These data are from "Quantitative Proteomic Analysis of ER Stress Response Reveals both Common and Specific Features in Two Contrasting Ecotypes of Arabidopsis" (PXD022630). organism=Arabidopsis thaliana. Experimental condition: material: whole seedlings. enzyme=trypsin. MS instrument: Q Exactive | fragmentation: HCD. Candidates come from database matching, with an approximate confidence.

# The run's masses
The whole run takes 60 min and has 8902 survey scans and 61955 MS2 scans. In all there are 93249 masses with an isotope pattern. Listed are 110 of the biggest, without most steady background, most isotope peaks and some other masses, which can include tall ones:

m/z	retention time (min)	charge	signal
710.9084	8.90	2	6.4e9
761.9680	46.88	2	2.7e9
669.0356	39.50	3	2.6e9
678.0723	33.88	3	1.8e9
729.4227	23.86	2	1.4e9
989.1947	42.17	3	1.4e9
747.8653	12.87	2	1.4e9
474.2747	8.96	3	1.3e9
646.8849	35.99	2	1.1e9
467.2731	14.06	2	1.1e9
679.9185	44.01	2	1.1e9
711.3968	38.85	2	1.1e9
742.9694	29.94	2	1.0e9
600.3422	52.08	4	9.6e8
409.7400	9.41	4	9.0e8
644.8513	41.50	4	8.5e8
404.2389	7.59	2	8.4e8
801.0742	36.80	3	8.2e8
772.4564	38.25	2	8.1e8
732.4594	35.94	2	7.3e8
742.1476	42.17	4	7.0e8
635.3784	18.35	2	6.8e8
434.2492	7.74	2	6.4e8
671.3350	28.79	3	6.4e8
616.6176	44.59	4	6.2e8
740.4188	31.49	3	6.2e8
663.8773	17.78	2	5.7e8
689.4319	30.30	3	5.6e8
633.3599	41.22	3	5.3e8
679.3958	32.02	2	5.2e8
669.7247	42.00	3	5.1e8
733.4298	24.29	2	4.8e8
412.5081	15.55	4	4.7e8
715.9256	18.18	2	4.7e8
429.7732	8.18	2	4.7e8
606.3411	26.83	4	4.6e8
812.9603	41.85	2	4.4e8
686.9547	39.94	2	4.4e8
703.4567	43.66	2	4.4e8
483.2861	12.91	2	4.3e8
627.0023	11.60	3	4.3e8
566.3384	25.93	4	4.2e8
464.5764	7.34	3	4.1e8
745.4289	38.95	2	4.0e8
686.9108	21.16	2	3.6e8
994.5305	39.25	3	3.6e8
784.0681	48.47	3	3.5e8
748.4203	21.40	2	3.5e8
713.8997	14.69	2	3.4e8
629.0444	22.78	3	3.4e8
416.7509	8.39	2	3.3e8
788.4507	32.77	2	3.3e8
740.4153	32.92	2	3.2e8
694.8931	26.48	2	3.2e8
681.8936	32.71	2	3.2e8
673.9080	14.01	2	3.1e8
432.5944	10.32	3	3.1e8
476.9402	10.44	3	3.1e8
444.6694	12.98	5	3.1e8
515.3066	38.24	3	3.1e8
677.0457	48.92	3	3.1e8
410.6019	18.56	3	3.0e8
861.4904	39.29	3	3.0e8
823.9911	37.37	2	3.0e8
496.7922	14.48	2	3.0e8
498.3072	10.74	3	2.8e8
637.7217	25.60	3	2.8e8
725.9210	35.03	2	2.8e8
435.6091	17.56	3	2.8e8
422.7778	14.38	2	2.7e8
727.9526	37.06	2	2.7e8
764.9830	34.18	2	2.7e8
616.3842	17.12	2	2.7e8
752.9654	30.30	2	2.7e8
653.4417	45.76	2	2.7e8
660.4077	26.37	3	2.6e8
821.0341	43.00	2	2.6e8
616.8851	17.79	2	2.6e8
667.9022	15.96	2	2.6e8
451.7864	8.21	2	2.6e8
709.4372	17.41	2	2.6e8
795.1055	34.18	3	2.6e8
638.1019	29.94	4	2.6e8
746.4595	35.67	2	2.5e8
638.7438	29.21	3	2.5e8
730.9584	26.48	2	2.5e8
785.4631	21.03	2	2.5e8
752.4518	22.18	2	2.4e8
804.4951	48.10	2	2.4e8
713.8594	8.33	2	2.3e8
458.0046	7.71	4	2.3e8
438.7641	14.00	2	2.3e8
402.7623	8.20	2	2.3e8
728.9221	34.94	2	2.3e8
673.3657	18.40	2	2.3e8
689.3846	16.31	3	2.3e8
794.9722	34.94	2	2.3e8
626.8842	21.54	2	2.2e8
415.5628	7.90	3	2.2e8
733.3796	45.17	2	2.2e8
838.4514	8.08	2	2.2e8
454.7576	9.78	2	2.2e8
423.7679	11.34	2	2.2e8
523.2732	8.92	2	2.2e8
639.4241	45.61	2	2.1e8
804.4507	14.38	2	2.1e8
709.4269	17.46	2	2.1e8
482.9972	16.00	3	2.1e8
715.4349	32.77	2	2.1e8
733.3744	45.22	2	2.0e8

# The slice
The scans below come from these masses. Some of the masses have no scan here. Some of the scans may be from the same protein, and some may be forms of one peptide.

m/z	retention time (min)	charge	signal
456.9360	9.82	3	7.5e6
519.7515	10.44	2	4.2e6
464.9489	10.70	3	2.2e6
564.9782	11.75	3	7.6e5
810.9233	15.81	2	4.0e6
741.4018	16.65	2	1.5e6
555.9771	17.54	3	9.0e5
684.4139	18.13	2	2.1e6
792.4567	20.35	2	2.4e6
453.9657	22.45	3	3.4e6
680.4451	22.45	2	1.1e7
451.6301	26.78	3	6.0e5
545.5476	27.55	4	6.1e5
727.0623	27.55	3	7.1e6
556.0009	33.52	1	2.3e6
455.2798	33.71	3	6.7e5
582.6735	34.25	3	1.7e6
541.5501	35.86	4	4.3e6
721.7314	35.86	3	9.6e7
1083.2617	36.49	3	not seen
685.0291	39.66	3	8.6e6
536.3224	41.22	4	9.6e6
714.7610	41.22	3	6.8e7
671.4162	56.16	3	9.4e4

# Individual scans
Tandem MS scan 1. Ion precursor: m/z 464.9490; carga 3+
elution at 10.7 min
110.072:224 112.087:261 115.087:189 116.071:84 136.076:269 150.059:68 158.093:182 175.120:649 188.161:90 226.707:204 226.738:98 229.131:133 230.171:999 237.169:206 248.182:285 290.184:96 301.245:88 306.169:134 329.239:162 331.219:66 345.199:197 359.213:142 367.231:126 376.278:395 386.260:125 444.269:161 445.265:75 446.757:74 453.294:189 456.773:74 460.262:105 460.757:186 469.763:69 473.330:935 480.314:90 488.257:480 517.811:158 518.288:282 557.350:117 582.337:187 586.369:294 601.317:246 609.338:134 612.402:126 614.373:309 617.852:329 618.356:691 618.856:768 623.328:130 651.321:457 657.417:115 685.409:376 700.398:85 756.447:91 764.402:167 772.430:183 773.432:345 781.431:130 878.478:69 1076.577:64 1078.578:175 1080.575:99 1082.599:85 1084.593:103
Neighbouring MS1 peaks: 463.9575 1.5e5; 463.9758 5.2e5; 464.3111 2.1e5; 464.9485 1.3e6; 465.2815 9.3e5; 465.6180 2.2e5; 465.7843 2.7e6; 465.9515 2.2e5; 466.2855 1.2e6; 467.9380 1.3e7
Assignments: 376.278 y1 +K[TMT6plex]; 473.330 y2 +P; 237.169 y2(2+); 453.294 y5(2+) +YLR; 517.811 y6(2+) +E; 359.213 b1 +[TMT6plex]-E; 488.257 b2 +E; 651.321 b3 +Y; 764.402 b4 +L; 460.757 b5(2+) +R; 612.402 y3-NH3; 331.219 a1; 460.262 a2; 623.328 a3; 112.087 imm(R-NH3); 136.076 imm(Y); 230.171 whole tag
Match: [TMT6plex]-EEYLRPK[TMT6plex]
Estimated confidence: 99%
Other contenders: none
From: BED-type domain-containing protein (AXX17_At3g15430, A0A178VM53)

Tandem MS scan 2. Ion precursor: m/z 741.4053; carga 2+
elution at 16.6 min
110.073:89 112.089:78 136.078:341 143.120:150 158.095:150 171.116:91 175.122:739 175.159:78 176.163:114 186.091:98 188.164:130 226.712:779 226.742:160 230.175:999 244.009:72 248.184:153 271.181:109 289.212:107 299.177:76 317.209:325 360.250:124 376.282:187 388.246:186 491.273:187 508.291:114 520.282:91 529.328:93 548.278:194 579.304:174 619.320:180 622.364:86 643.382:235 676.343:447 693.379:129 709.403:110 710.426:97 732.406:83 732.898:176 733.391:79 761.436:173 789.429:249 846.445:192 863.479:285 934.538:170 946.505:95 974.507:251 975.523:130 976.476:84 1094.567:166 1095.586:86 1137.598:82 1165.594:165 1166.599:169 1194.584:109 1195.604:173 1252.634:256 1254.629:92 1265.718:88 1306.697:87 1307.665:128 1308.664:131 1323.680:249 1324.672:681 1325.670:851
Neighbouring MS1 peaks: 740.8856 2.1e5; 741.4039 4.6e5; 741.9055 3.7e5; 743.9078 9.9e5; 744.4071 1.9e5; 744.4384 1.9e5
Assignments: 175.122 y1 +R; 508.291 y4 +YGI; 693.379 y6 +GQ; 863.479 y8 +GL; 934.538 y9 +A; 1094.567 y10 +C[Carbamidomethyl]; 1165.594 y11 +A; 317.209 b1 +[TMT6plex]-S; 388.246 b2 +A; 548.278 b3 +C[Carbamidomethyl]; 619.320 b4 +A; 676.343 b5 +G; 789.429 b6 +L; 846.445 b7 +G; 974.507 b8 +Q; 1137.598 b9 +Y; 1194.584 b10 +G; 1307.665 b11 +I; 158.095 y1-NH3; 271.181 y2-NH3; 491.273 y4-NH3; 289.212 a1; 360.250 a2; 520.282 a3; 761.436 a6; 946.505 a8; 1166.599 a10; 732.406 precursor-H2O(2+); 732.898 precursor-NH3(2+); 143.120 int GL-CO; 171.116 int GL; 186.091 int GQ; 299.177 int LGQ; 112.089 imm(R-NH3); 136.078 imm(Y); 230.175 whole tag; 733.391 precursor-NH3(2+)+i; 975.523 b8+i; 1095.586 y10+i; 1308.664 b11+i
Match: [TMT6plex]-SAC[Carbamidomethyl]AGLGQYGIR
Estimated confidence: 99%
Other contenders: none
From: Short-chain dehydrogenase reductase 4 (SDR4, F4J2Z7)

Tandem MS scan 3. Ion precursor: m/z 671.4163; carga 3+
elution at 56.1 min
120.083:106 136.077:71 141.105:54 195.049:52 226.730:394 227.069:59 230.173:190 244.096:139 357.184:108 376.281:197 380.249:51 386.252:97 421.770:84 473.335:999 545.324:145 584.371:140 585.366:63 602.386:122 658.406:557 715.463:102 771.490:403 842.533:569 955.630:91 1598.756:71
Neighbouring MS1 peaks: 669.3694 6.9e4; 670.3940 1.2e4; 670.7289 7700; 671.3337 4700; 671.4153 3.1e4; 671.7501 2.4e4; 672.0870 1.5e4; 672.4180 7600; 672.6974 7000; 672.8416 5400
Assignments: 376.281 y1 +K[TMT6plex]; 473.335 y2 +P; 602.386 y3 +E; 715.463 y4 +L; 545.324 b3 +[TMT6plex]-DTV; 658.406 b4 +L; 771.490 b5 +L; 842.533 b6 +A; 955.630 b7 +L; 584.371 y3-H2O; 244.096 int QD; 357.184 int LQD; 230.173 whole tag; 585.366 y3-H2O+i
Match: [TMT6plex]-DTVLLALQDVLEPK[TMT6plex]
Estimated confidence: 99%
Other contenders: none
From: Lysine--tRNA ligase, chloroplastic/mitochondrial (OVA5, Q9LJE2)

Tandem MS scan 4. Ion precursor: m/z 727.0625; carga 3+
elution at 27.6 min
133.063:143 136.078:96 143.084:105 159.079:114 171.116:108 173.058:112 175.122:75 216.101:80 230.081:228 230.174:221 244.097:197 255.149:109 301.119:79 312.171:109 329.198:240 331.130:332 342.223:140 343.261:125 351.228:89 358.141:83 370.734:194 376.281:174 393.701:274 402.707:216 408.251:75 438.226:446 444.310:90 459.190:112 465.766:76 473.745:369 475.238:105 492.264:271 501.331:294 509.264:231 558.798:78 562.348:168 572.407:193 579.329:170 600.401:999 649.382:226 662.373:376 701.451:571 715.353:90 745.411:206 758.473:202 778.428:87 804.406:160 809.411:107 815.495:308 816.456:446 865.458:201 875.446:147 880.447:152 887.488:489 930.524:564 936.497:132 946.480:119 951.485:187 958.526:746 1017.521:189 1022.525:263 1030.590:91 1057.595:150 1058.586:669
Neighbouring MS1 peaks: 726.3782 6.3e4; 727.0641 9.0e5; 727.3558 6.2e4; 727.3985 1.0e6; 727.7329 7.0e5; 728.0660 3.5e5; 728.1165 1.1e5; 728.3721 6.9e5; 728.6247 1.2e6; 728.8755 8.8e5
Assignments: 175.122 y1 +R; 329.198 y3 +GP; 492.264 y4 +Y; 662.373 y6 +GI; 809.411 y7 +M[Oxidation]; 880.447 y8 +A; 951.485 y9 +A; 1022.525 y10 +A; 343.261 b1 +[TMT6plex]-L; 444.310 b2 +T; 501.331 b3 +G; 600.401 b4 +V; 701.451 b5 +T; 758.473 b6 +G; 815.495 b7 +G; 930.524 b8 +D; 1058.586 b9 +Q; 255.149 y2-NH3; 312.171 y3-NH3; 475.238 y4-NH3; 745.411 y7-CH4SO; 816.456 y8-CH4SO; 887.488 y9-CH4SO; 958.526 y10-CH4SO; 1057.595 y11-CH4SO; 572.407 a4; 1030.590 a9; 143.084 int AA; 159.079 int TG; 171.116 int VA; 173.058 int GD; 216.101 int TGG; 230.081 int GGD; 244.097 int DQ; 301.119 int GDQ; 331.130 int TGGD; 358.141 int GGDQ; 136.078 imm(Y); 230.174 whole tag
Match: [TMT6plex]-LTGVTGGDQVAAAM[Oxidation]GIYGPR
Estimated confidence: 99%
Other contenders: none
From: a variant or close relative of Sedoheptulose-1,7-bisphosphatase, chloroplastic (At3g55800, P46283)

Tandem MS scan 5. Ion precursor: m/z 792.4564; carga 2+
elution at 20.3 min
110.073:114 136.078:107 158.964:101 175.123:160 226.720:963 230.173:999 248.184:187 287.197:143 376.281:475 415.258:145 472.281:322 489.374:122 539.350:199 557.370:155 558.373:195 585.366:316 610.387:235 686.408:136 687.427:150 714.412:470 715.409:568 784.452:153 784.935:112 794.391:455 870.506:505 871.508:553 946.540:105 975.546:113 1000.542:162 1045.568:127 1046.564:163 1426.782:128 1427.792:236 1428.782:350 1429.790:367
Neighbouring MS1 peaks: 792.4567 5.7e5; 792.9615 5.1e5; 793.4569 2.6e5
Assignments: 376.281 y1 +K[TMT6plex]; 539.350 y2 +Y; 610.387 y3 +A; 870.506 y5 +PY; 287.197 b1 +[TMT6plex]-G; 415.258 b2 +Q; 472.281 b3 +G; 585.366 b4 +L; 714.412 b5 +E; 1045.568 b8 +PYA; 557.370 a4; 686.408 a5; 136.078 imm(Y); 230.173 whole tag; 871.508 y5+i; 1046.564 b8+i
Match: [TMT6plex]-GQGLEPYAYK[TMT6plex]
Estimated confidence: 99%
Other contenders: none
From: Lysine--tRNA ligase, chloroplastic/mitochondrial (OVA5, Q9LJE2)

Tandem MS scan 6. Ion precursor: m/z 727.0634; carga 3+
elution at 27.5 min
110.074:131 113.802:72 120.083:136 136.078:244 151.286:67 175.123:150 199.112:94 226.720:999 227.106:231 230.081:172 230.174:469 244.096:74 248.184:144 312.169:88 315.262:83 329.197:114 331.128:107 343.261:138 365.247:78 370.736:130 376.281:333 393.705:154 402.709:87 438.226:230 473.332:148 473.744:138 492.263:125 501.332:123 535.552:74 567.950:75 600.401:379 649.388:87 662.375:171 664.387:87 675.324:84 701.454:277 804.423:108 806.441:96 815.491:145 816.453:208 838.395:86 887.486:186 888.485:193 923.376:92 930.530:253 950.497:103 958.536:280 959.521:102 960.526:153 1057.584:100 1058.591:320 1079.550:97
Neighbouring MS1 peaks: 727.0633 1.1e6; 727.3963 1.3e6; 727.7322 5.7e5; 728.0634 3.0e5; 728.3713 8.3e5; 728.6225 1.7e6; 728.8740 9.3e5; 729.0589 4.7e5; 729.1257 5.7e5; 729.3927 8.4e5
Same precursor as scan 4 and at about the same time. The peaks in common include scan 4's b5, b7, b8, b9, y1, y3, y4 and y6.
Assignments: 175.123 y1 +R; 329.197 y3 +GP; 492.263 y4 +Y; 662.375 y6 +GI; 343.261 b1 +[TMT6plex]-L; 501.332 b3 +TG; 600.401 b4 +V; 701.454 b5 +T; 815.491 b7 +GG; 930.530 b8 +D; 1058.591 b9 +Q; 312.169 y3-NH3; 816.453 y8-CH4SO; 887.486 y9-CH4SO; 958.536 y10-CH4SO; 315.262 a1; 473.332 a3; 230.081 int GGD; 331.128 int TGGD; 136.078 imm(Y); 230.174 whole tag; 888.485 y9-CH4SO+i
Match: [TMT6plex]-LTGVTGGDQVAAAM[Oxidation]GIYGPR
Estimated confidence: 99%
Other contenders: none
From: a variant or close relative of Sedoheptulose-1,7-bisphosphatase, chloroplastic (At3g55800, P46283)

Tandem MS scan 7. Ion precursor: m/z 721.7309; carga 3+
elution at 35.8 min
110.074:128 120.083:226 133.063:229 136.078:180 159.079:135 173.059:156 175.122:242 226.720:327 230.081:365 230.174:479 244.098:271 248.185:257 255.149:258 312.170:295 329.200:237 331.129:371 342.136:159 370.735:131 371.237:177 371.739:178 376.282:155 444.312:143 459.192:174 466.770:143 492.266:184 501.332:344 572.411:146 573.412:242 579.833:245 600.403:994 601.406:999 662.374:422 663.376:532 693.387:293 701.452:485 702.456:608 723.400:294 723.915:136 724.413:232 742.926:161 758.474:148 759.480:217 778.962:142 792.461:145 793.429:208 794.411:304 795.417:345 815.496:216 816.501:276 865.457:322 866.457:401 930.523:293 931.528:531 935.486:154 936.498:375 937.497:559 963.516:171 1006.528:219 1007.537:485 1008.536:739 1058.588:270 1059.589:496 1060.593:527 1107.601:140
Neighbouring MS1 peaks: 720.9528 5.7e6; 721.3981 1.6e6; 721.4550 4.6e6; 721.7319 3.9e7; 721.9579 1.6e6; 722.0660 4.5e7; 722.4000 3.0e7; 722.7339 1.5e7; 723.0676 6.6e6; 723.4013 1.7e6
Against scan 4, this peptide measures about 15.99 Da lighter. Shared peaks include that scan's b6, b7, b8, b9, y1, y3, y4 and y6. Moved by the same mass: that scan's y9 to 935.486, y10 to 1006.528.
Assignments: 175.122 y1 +R; 329.200 y3 +GP; 492.266 y4 +Y; 662.374 y6 +GI; 935.486 y9 +AAM; 1006.528 y10 +A; 444.312 b2 +[TMT6plex]-LT; 501.332 b3 +G; 600.403 b4 +V; 701.452 b5 +T; 758.474 b6 +G; 815.496 b7 +G; 930.523 b8 +D; 1058.588 b9 +Q; 255.149 y2-NH3; 312.170 y3-NH3; 572.411 a4; 230.081 int GGD; 331.129 int TGGD; 136.078 imm(Y); 230.174 whole tag
Match: [TMT6plex]-LTGVTGGDQVAAAMGIYGPR
Estimated confidence: 99%
Other contenders: none
From: a variant or close relative of Sedoheptulose-1,7-bisphosphatase, chloroplastic (At3g55800, P46283)

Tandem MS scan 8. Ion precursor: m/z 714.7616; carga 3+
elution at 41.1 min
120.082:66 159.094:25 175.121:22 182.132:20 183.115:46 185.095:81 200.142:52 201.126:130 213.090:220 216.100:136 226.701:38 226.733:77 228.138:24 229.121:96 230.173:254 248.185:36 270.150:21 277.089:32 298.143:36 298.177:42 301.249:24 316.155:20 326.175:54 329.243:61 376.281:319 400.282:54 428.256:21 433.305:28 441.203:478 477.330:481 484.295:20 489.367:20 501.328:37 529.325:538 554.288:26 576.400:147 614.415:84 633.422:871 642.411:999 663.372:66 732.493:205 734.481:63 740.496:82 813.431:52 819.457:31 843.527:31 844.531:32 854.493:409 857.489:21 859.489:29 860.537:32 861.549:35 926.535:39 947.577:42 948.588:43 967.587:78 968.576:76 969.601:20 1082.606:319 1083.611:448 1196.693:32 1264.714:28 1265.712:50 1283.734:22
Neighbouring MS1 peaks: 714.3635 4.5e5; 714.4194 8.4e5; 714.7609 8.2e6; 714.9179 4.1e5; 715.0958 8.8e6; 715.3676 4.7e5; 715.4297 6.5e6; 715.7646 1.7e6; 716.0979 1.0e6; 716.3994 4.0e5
Assignments: 376.281 y1 +K[TMT6plex]; 477.330 y2 +T; 576.400 y3 +V; 633.422 y4 +G; 732.493 y5 +V; 947.577 y7 +SQ; 329.243 b1 +[TMT6plex]-V; 400.282 b2 +A; 529.325 b3 +E; 642.411 b4 +I; 854.493 b6 +PD; 967.587 b7 +I; 1082.606 b8 +D; 843.527 y6-NH3; 1264.714 b10-H2O; 301.249 a1; 501.328 a3; 614.415 a4; 183.115 int LS-H2O; 185.095 int PD-CO; 200.142 int QV-CO; 201.126 int LS; 213.090 int PD; 216.100 int SQ; 228.138 int QV; 229.121 int DI; 298.143 int DLS-H2O; 316.155 int DLS; 326.175 int IPD; 428.256 int LSQV; 441.203 int PDID; 554.288 int PDIDL; 230.173 whole tag; 844.531 y6-NH3+i; 948.588 y7+i; 968.576 b7+i
Match: [TMT6plex]-VAEIPDIDLSQVGVTK[TMT6plex]
Estimated confidence: 99%
Other contenders: none
From: Phosphoglucomutase, chloroplastic (PGMP, Q9SCY0)

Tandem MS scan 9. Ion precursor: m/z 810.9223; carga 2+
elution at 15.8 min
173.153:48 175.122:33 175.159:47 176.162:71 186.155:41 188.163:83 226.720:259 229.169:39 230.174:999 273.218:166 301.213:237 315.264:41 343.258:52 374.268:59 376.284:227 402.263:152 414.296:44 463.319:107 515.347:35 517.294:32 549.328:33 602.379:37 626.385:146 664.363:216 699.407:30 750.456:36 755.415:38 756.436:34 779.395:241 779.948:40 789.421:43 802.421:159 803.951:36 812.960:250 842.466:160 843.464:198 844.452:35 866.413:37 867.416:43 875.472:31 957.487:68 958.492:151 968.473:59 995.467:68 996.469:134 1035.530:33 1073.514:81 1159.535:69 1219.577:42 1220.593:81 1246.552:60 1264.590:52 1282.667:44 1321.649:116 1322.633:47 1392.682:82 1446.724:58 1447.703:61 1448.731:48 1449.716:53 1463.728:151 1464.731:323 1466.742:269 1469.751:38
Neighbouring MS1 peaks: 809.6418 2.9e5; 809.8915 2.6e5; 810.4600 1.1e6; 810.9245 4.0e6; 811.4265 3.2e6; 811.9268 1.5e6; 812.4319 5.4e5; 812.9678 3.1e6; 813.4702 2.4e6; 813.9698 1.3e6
Assignments: 376.284 y1 +K[TMT6plex]; 463.319 y2 +S; 626.385 y3 +Y; 755.415 y4 +E; 842.466 y5 +S; 957.487 y6 +N[Deamidated]; 1219.577 y8 +FD; 301.213 b1 +[TMT6plex]-A; 402.263 b2 +T; 549.328 b3 +F; 664.363 b4 +D; 779.395 b5 +N[Deamidated]; 866.413 b6 +S; 995.467 b7 +E; 273.218 a1; 374.268 a2; 802.421 precursor-NH3(2+); 230.174 whole tag
Match: [TMT6plex]-ATFDN[Deamidated]SEYSK[TMT6plex]
Estimated confidence: 99%
Other contenders: none
From: Sedoheptulose-1,7-bisphosphatase, chloroplastic (At3g55800, P46283)

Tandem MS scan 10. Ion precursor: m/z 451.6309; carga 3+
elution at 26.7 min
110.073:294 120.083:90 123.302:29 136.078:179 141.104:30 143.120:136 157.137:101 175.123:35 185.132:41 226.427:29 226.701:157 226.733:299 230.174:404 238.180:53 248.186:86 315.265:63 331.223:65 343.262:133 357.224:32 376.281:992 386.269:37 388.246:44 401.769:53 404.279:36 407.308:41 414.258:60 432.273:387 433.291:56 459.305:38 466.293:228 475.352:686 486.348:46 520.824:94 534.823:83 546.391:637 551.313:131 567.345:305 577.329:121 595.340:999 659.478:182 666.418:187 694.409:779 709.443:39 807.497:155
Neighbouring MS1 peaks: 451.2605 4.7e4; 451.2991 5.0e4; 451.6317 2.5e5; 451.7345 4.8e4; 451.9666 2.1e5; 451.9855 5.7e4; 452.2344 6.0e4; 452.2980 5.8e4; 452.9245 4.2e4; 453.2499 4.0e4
Assignments: 376.281 y1 +K[TMT6plex]; 475.352 y2 +V; 238.180 y2(2+); 546.391 y3 +A; 659.478 y4 +L; 331.223 b1 +[TMT6plex]-T; 432.273 b2 +T; 595.340 b3 +Y; 694.409 b4 +V; 807.497 b5 +L; 414.258 b2-H2O; 577.329 b3-H2O; 404.279 a2; 567.345 a3; 666.418 a4; 157.137 int LA-CO; 185.132 int LA; 136.078 imm(Y); 230.174 whole tag
Match: [TMT6plex]-TTYVLAVK[TMT6plex]
Estimated confidence: 99%
Other contenders: none
From: Sedoheptulose-1,7-bisphosphatase, chloroplastic (At3g55800, P46283)

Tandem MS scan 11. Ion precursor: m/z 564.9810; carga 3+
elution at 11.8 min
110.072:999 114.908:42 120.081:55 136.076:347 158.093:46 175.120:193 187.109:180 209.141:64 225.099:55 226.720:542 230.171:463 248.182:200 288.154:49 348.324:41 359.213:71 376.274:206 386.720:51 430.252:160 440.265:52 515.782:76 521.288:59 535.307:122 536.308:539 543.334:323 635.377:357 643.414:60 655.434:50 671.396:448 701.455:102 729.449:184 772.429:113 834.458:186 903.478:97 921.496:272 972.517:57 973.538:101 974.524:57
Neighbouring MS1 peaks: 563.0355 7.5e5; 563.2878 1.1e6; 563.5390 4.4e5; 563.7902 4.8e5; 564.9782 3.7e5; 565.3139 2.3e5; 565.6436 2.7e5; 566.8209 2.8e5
Assignments: 376.274 y1 +K[TMT6plex]; 536.308 y2 +C[Carbamidomethyl]; 635.377 y3 +V; 772.429 y4 +H; 386.720 y4(2+); 359.213 b1 +[TMT6plex]-E; 430.252 b2 +A; 543.334 b3 +L; 671.396 b4 +Q; 834.458 b5 +Y; 921.496 b6 +S; 903.478 b6-H2O; 225.099 int SH; 110.072 imm(H); 136.076 imm(Y); 230.171 whole tag
Match: [TMT6plex]-EALQYSHVC[Carbamidomethyl]K[TMT6plex]
Estimated confidence: 99%
Other contenders: none
From: Sedoheptulose-1,7-bisphosphatase, chloroplastic (At3g55800, P46283)

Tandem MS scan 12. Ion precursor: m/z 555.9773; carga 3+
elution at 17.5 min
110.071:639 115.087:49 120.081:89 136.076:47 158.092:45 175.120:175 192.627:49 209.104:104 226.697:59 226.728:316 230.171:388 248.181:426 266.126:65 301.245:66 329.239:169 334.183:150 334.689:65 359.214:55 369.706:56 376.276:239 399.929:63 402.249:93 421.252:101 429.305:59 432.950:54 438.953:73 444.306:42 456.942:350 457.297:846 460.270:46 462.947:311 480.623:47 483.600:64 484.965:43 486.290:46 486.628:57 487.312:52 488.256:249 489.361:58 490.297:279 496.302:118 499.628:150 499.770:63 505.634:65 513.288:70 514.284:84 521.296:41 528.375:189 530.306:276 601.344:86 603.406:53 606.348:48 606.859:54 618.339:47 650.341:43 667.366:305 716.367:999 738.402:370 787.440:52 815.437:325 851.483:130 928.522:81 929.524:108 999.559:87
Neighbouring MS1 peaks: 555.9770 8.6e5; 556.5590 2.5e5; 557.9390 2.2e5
Assignments: 175.120 y1 +R; 402.249 y3 +QV; 530.306 y4 +Q; 667.366 y5 +H; 334.183 y5(2+); 738.402 y6 +A; 369.706 y6(2+); 851.483 y7 +L; 359.214 b1 +[TMT6plex]-E; 488.256 b2 +E; 601.344 b3 +I; 716.367 b4 +D; 815.437 b5 +V; 928.522 b6 +L; 999.559 b7 +A; 158.092 y1-NH3; 650.341 y5-NH3; 787.440 a5; 209.104 int AH; 266.126 int HQ; 421.252 int VLAH; 110.071 imm(H); 230.171 whole tag; 334.689 y5(2+)+i
Match: [TMT6plex]-EEIDVLAHQQVR
Estimated confidence: 90%
Other contenders: none
From: Calcium uniporter protein 2, mitochondrial (MCU2, Q8VYR0)

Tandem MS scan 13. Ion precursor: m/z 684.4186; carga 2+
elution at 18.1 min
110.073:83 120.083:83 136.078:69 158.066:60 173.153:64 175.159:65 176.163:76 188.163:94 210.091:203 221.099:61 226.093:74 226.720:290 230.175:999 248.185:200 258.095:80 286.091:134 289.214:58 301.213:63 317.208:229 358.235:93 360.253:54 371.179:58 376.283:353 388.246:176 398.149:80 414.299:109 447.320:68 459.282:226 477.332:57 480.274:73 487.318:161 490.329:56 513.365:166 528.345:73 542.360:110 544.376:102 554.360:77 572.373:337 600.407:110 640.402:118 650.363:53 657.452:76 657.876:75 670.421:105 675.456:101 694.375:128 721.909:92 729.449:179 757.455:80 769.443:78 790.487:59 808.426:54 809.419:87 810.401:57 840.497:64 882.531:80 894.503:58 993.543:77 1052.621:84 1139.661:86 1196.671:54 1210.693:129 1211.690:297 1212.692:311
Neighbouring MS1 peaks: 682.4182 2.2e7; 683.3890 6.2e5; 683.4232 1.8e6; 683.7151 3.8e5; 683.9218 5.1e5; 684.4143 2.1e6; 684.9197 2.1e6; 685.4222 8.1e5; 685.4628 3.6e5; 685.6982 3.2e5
Assignments: 376.283 y1 +K[TMT6plex]; 447.320 y2 +A; 317.208 b1 +[TMT6plex]-S; 480.274 b2 +Y; 694.375 b4 +VD; 808.426 b5 +N; 289.214 a1; 136.078 imm(Y); 230.175 whole tag
Match: [TMT6plex]-SYVDNLAK[TMT6plex]
Estimated confidence: 90%
Other contenders: none
From: Ethylene-insensitive protein 2 (EIN2, Q9S814)
Likely interfering peptide: [TMT6plex]-SAVIEYTK[TMT6plex] (2+, m/z 684.92): 388.246 b2; 477.332 y2; 487.318 b3; 600.407 b4; 640.402 y3; 729.449 b5; 769.443 y4; 882.531 y5

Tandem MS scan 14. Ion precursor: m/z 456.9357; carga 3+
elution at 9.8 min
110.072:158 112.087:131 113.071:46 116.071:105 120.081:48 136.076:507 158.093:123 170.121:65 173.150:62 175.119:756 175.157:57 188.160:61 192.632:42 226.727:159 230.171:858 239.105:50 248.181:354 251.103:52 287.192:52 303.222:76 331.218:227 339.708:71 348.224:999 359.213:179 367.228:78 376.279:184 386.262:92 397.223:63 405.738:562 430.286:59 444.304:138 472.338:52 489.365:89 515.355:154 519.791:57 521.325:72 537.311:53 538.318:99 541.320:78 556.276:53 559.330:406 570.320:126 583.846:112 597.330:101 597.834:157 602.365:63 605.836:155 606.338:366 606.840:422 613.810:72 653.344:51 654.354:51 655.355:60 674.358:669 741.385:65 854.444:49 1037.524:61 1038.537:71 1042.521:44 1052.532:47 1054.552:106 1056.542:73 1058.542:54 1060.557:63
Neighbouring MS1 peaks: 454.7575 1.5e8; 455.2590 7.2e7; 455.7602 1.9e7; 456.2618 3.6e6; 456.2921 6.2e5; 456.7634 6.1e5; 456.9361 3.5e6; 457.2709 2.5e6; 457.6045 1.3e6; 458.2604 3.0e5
Assignments: 175.119 y1 +R; 348.224 y3(2+) +YK[TMT6plex]; 405.738 y4(2+) +D; 519.791 y6(2+) +LD; 331.218 b1 +[TMT6plex]-T; 444.304 b2 +L; 559.330 b3 +D; 674.358 b4 +D; 158.093 y1-NH3; 515.355 y2-NH3; 339.708 y3-NH3(2+); 397.223 y4-NH3(2+); 541.320 b3-H2O; 303.222 a1; 521.325 int YK[TMT6plex]; 112.087 imm(R-NH3); 136.076 imm(Y); 230.171 whole tag
Match: [TMT6plex]-TLDDYK[TMT6plex]R
Estimated confidence: 90%
Other contenders: none
From: Pyridoxal kinase (PK, Q8W1X2)

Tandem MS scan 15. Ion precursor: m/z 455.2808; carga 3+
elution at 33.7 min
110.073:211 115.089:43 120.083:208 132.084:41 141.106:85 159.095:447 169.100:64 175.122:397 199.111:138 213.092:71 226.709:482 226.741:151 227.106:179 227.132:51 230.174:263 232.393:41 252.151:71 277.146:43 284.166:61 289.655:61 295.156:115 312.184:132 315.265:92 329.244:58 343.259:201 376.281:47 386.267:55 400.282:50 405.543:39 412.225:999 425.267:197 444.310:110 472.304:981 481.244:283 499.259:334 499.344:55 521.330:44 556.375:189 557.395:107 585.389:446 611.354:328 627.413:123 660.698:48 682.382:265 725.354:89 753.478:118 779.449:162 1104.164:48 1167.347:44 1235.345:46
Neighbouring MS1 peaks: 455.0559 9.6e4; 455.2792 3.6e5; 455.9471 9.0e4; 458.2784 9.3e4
Assignments: 175.122 y1 +R; 312.184 y2 +H; 425.267 y3 +L; 611.354 y4 +W; 682.382 y5 +A; 779.449 y6 +P; 343.259 b1 +[TMT6plex]-I; 472.304 b2 +E; 585.389 b3 +I; 753.478 b5 +PA; 295.156 y2-NH3; 315.265 a1; 444.310 a2; 557.395 a3; 141.106 int PA-CO; 169.100 int PA; 110.073 imm(H); 159.095 imm(W); 230.174 whole tag
Match: [TMT6plex]-IEIPAWLHR
Estimated confidence: 99%
Other contenders: none
From: Ethylene-insensitive protein 2 (EIN2, Q9S814)

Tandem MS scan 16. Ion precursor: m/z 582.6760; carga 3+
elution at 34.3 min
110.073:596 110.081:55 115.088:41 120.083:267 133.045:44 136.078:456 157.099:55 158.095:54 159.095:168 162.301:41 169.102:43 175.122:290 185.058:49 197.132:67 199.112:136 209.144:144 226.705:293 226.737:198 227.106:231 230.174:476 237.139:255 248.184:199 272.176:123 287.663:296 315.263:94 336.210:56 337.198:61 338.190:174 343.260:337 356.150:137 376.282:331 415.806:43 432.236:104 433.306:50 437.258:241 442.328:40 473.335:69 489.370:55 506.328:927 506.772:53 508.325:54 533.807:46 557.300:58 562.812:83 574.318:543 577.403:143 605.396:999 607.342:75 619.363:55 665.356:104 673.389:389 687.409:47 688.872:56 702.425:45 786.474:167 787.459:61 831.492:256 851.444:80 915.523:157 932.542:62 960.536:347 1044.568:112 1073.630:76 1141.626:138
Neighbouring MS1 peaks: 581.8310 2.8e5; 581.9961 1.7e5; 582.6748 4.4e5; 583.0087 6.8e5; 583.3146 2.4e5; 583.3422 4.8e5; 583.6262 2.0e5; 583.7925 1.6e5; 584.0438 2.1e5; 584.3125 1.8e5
Assignments: 175.122 y1 +R; 338.190 y2 +Y; 437.258 y3 +V; 574.318 y4 +H; 287.663 y4(2+); 673.389 y5 +V; 337.198 y5(2+); 786.474 y6 +L; 915.523 y7 +E; 1044.568 y8 +E; 1141.626 y9 +P; 343.260 b1 +[TMT6plex]-L; 506.328 b2 +Y; 605.396 b3 +V; 831.492 b5 +PE; 960.536 b6 +E; 1073.630 b7 +L; 158.095 y1-NH3; 557.300 y4-NH3; 315.263 a1; 577.403 a3; 932.542 a6; 197.132 int VP; 199.112 int PE-CO; 209.144 int VH-CO; 227.106 int PE; 237.139 int VH; 336.210 int VHV; 356.150 int PEE; 110.073 imm(H); 136.078 imm(Y); 230.174 whole tag
Match: [TMT6plex]-LYVPEELVHVYR
Estimated confidence: 99%
Other contenders: none
From: Pyridoxal kinase (PK, Q8W1X2)

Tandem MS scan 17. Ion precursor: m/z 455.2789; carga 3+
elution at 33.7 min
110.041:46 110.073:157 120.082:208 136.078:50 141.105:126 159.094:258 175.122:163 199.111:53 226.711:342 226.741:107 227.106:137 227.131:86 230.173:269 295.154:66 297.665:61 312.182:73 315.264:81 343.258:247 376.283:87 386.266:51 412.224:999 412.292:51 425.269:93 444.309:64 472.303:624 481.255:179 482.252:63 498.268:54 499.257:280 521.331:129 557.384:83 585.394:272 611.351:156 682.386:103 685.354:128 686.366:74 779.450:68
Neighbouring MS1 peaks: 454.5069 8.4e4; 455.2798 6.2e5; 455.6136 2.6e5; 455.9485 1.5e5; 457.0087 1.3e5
The same precursor as scan 15 and at about the same time. Shared peaks include that scan's b2, b3, y1, y2, y3, y4, y5 and y6.
Assignments: 175.122 y1 +R; 312.182 y2 +H; 425.269 y3 +L; 611.351 y4 +W; 682.386 y5 +A; 779.450 y6 +P; 343.258 b1 +[TMT6plex]-I; 472.303 b2 +E; 585.394 b3 +I; 295.154 y2-NH3; 297.665 y4-NH3(2+); 315.264 a1; 444.309 a2; 110.073 imm(H); 159.094 imm(W); 230.173 whole tag
Match: [TMT6plex]-IEIPAWLHR
Estimated confidence: 99%
Other contenders: none
From: Ethylene-insensitive protein 2 (EIN2, Q9S814)

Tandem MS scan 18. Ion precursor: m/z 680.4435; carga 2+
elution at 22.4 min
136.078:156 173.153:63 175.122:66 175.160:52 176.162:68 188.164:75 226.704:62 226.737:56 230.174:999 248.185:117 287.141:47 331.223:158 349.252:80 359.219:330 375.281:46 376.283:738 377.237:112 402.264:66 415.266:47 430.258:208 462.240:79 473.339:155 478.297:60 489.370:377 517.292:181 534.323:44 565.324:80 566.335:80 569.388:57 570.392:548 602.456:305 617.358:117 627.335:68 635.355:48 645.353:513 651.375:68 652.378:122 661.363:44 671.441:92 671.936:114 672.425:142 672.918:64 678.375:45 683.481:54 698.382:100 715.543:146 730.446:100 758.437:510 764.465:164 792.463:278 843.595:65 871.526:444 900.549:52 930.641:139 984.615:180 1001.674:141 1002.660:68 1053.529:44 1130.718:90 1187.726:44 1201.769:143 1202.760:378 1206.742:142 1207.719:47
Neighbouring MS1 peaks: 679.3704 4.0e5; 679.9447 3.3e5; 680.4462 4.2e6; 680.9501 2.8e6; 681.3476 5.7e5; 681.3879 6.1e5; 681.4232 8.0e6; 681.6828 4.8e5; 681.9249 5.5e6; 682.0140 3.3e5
Assignments: 376.283 y1 +K[TMT6plex]; 489.370 y2 +I; 602.456 y3 +I; 715.543 y4 +I; 843.595 y5 +Q; 930.641 y6 +S; 1001.674 y7 +A; 359.219 b1 +[TMT6plex]-E; 430.258 b2 +A; 517.292 b3 +S; 645.353 b4 +Q; 758.437 b5 +I; 871.526 b6 +I; 984.615 b7 +I; 627.335 b4-H2O; 331.223 a1; 402.264 a2; 617.358 a4; 730.446 a5; 671.441 precursor-H2O(2+); 671.936 precursor-NH3(2+); 287.141 int ASQ; 230.174 whole tag; 1002.660 y7+i
Match: [TMT6plex]-EASQIIIK[TMT6plex]
Estimated confidence: 99%
Other contenders: none
From: Phosphoglucomutase, chloroplastic (PGMP, Q9SCY0)

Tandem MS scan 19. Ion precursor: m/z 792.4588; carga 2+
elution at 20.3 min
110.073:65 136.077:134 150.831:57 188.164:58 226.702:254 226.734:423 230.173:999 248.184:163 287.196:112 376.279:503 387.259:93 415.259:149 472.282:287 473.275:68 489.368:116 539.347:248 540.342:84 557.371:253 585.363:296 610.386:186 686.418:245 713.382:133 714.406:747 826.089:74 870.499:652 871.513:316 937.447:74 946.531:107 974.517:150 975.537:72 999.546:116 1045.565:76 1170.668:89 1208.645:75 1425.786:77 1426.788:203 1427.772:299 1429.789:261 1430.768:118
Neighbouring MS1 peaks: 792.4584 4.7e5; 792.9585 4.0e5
Same precursor as scan 5 and at about the same time. The peaks in common include scan 5's b3, b4, b5, b8, y1, y2, y3 and y5.
Assignments: 376.279 y1 +K[TMT6plex]; 539.347 y2 +Y; 610.386 y3 +A; 870.499 y5 +PY; 999.546 y6 +E; 287.196 b1 +[TMT6plex]-G; 415.259 b2 +Q; 472.282 b3 +G; 585.363 b4 +L; 714.406 b5 +E; 974.517 b7 +PY; 1045.565 b8 +A; 1208.645 b9 +Y; 387.259 a2; 557.371 a4; 686.418 a5; 946.531 a7; 136.077 imm(Y); 230.173 whole tag; 540.342 y2+i; 871.513 y5+i; 975.537 b7+i
Match: [TMT6plex]-GQGLEPYAYK[TMT6plex]
Estimated confidence: 99%
Other contenders: none
From: Lysine--tRNA ligase, chloroplastic/mitochondrial (OVA5, Q9LJE2)

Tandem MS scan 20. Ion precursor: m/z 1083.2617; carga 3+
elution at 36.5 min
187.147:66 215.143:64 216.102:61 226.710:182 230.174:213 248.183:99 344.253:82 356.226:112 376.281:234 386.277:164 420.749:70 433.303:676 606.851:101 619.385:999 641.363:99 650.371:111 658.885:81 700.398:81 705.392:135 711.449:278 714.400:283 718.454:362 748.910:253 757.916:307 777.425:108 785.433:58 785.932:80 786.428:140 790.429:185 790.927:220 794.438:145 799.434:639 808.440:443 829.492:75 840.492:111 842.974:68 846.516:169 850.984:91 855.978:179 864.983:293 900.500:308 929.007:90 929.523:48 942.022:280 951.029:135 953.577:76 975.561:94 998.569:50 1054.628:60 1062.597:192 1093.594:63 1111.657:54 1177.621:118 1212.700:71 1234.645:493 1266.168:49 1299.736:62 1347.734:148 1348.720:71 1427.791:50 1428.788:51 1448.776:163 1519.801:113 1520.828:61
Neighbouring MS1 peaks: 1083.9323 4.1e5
Assignments: 376.281 y1 +K[TMT6plex]; 433.303 y2 +G; 619.385 y3 +W; 718.454 y4 +V; 846.516 y5 +Q; 975.561 y6 +E; 1062.597 y7 +S; 1177.621 y8 +D; 1234.645 y9 +G; 1347.734 y10 +I; 1448.776 y11 +T; 386.277 b1 +[TMT6plex]-R; 711.449 b4 +PID; 356.226 b4(2+); 840.492 b5 +E; 420.749 b5(2+); 953.577 b6 +I; 1054.628 b7 +T; 1111.657 b8 +G; 1212.700 b9 +T; 606.851 b9(2+); 1299.736 b10 +S; 650.371 b10(2+); 1427.791 b11 +Q; 714.400 b11(2+); 757.916 b12(2+) +S; 808.440 b13(2+) +T; 864.983 b14(2+) +L; 900.500 b15(2+) +A; 951.029 b16(2+) +T; 1093.594 b19(2+) +IGD; 829.492 y5-NH3; 641.363 b10-H2O(2+); 705.392 b11-H2O(2+); 748.910 b12-H2O(2+); 799.434 b13-H2O(2+); 855.978 b14-H2O(2+); 942.022 b16-H2O(2+); 998.569 b17-H2O(2+); 187.147 int IT-CO; 215.143 int IT; 216.102 int SQ; 230.174 whole tag; 1348.720 y10+i; 1428.788 b11+i
Match: [TMT6plex]-RPIDEITGTSQSTLATIGDSEQVWGK[TMT6plex]
Estimated confidence: 99%
Other contenders: none
From: Protein RRP6-like 2 (RRP6L2, A9LLI7)

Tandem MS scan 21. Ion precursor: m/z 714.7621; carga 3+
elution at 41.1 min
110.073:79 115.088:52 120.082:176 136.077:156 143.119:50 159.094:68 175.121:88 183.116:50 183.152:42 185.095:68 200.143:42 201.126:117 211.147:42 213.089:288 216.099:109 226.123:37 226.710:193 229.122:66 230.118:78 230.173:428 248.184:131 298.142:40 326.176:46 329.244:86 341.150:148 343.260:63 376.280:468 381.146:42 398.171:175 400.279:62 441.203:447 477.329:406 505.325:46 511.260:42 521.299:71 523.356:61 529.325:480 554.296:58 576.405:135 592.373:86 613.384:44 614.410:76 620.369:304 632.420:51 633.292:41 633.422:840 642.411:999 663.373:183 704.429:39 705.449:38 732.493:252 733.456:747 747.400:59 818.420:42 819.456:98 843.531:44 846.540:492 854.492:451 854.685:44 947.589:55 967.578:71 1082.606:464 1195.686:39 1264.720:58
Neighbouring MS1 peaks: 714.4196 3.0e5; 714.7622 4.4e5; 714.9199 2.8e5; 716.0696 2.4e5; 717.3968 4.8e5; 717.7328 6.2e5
The same precursor as scan 8 and at about the same time. Recurring here: that scan's b6, b7, b8, y1, y2, y4, y5 and y7.
Assignments: 376.280 y1 +K[TMT6plex]; 477.329 y2 +T; 633.422 y4 +GV; 732.493 y5 +V; 947.589 y7 +SQ; 329.244 b1 +[TMT6plex]-V; 400.279 b2 +A; 529.325 b3 +E; 642.411 b4 +I; 854.492 b6 +PD; 967.578 b7 +I; 1082.606 b8 +D; 1195.686 b9 +L; 843.531 y6-NH3; 1264.720 b10-H2O; 614.410 a4; 183.116 int LS-H2O; 183.152 int IP-CO; 185.095 int PD-CO; 201.126 int LS; 211.147 int IP; 213.089 int PD; 216.099 int SQ; 229.122 int DI; 326.176 int IPD; 441.203 int PDID; 554.296 int PDIDL; 230.173 whole tag
Match: [TMT6plex]-VAEIPDIDLSQVGVTK[TMT6plex]
Estimated confidence: 99%
Other contenders: none
From: Phosphoglucomutase, chloroplastic (PGMP, Q9SCY0)

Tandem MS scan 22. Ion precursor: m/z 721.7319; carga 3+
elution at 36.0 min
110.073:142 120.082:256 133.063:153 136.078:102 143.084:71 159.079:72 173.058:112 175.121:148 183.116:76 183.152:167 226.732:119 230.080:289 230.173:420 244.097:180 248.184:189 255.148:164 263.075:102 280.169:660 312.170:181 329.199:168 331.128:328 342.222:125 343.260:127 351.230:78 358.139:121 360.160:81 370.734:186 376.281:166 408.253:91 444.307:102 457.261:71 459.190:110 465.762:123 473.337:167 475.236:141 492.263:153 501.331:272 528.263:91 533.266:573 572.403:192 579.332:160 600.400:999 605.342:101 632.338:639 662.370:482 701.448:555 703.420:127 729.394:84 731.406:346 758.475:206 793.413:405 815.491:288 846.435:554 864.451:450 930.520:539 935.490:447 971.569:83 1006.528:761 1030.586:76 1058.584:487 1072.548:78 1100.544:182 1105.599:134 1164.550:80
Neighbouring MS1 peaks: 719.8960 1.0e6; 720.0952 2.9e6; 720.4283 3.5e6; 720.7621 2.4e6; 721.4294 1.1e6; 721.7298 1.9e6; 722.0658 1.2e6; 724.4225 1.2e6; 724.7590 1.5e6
Same precursor as scan 7 and at about the same time. Recurring here: scan 7's b8, b9, y1, y3, y4, y6, y9 and y10.
Assignments: 175.121 y1 +R; 329.199 y3 +GP; 492.263 y4 +Y; 662.370 y6 +GI; 793.413 y7 +M; 864.451 y8 +A; 935.490 y9 +A; 1006.528 y10 +A; 1105.599 y11 +V; 343.260 b1 +[TMT6plex]-L; 444.307 b2 +T; 501.331 b3 +G; 600.400 b4 +V; 701.448 b5 +T; 758.475 b6 +G; 815.491 b7 +G; 930.520 b8 +D; 1058.584 b9 +Q; 255.148 y2-NH3; 312.170 y3-NH3; 475.236 y4-NH3; 473.337 a3; 572.403 a4; 1030.586 a9; 143.084 int AA; 159.079 int TG; 173.058 int GD; 230.080 int GGD; 244.097 int DQ; 331.128 int TGGD; 358.139 int GGDQ; 136.078 imm(Y); 230.173 whole tag
Match: [TMT6plex]-LTGVTGGDQVAAAMGIYGPR
Estimated confidence: 99%
Other contenders: none
From: a variant or close relative of Sedoheptulose-1,7-bisphosphatase, chloroplastic (At3g55800, P46283)

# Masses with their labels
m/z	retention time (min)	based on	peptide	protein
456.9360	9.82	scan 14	[TMT6plex]-TLDDYK[TMT6plex]R	PK
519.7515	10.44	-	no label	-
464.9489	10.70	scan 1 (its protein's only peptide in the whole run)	[TMT6plex]-EEYLRPK[TMT6plex]	BED-type domain-containing protein (A0A178VM53) (rests on one peptide)
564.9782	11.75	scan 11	[TMT6plex]-EALQYSHVC[Carbamidomethyl]K[TMT6plex]	At3g55800
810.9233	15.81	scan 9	[TMT6plex]-ATFDN[Deamidated]SEYSK[TMT6plex]	At3g55800
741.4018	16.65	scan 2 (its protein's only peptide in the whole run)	[TMT6plex]-SAC[Carbamidomethyl]AGLGQYGIR	SDR4 (rests on one peptide)
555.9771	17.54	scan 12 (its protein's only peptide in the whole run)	[TMT6plex]-EEIDVLAHQQVR	MCU2 (rests on one peptide)
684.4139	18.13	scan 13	[TMT6plex]-SYVDNLAK[TMT6plex]	EIN2
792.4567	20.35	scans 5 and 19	[TMT6plex]-GQGLEPYAYK[TMT6plex]	OVA5
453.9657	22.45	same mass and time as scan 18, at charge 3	[TMT6plex]-EASQIIIK[TMT6plex]	PGMP
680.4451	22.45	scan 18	[TMT6plex]-EASQIIIK[TMT6plex]	PGMP
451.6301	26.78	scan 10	[TMT6plex]-TTYVLAVK[TMT6plex]	At3g55800
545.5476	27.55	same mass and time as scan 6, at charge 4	[TMT6plex]-LTGVTGGDQVAAAM[Oxidation]GIYGPR	a variant or close relative of At3g55800
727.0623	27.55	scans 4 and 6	[TMT6plex]-LTGVTGGDQVAAAM[Oxidation]GIYGPR	a variant or close relative of At3g55800
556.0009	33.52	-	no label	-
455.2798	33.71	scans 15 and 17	[TMT6plex]-IEIPAWLHR	EIN2
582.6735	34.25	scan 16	[TMT6plex]-LYVPEELVHVYR	PK
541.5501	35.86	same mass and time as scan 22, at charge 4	[TMT6plex]-LTGVTGGDQVAAAMGIYGPR	a variant or close relative of At3g55800
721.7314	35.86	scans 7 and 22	[TMT6plex]-LTGVTGGDQVAAAMGIYGPR	a variant or close relative of At3g55800
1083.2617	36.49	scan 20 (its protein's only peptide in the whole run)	[TMT6plex]-RPIDEITGTSQSTLATIGDSEQVWGK[TMT6plex]	RRP6L2 (rests on one peptide)
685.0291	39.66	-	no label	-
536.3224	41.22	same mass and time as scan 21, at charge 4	[TMT6plex]-VAEIPDIDLSQVGVTK[TMT6plex]	PGMP
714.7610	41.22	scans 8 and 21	[TMT6plex]-VAEIPDIDLSQVGVTK[TMT6plex]	PGMP
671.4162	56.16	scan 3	[TMT6plex]-DTVLLALQDVLEPK[TMT6plex]	OVA5

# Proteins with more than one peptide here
- Scans 3, 5 and 19: 2 peptides of Lysine--tRNA ligase, chloroplastic/mitochondrial (OVA5, Q9LJE2). These scans cover residues 97-106 and 421-434 of its 602 residues.
- Scans 4, 6, 7, 9, 10, 11 and 22: 4 peptides of Sedoheptulose-1,7-bisphosphatase, chloroplastic (At3g55800, P46283) or of its close relatives.
- Scans 8, 18 and 21: 2 peptides of Phosphoglucomutase, chloroplastic (PGMP, Q9SCY0). These scans cover residues 133-140 and 223-238 of its 623 residues.
- Scans 13, 15 and 17: 2 peptides of Ethylene-insensitive protein 2 (EIN2, Q9S814). These scans cover residues 322-330 and 827-834 of its 1294 residues.
- Scans 14 and 16: 2 peptides of Pyridoxal kinase (PK, Q8W1X2). These scans cover residues 133-144 and 269-275 of its 309 residues.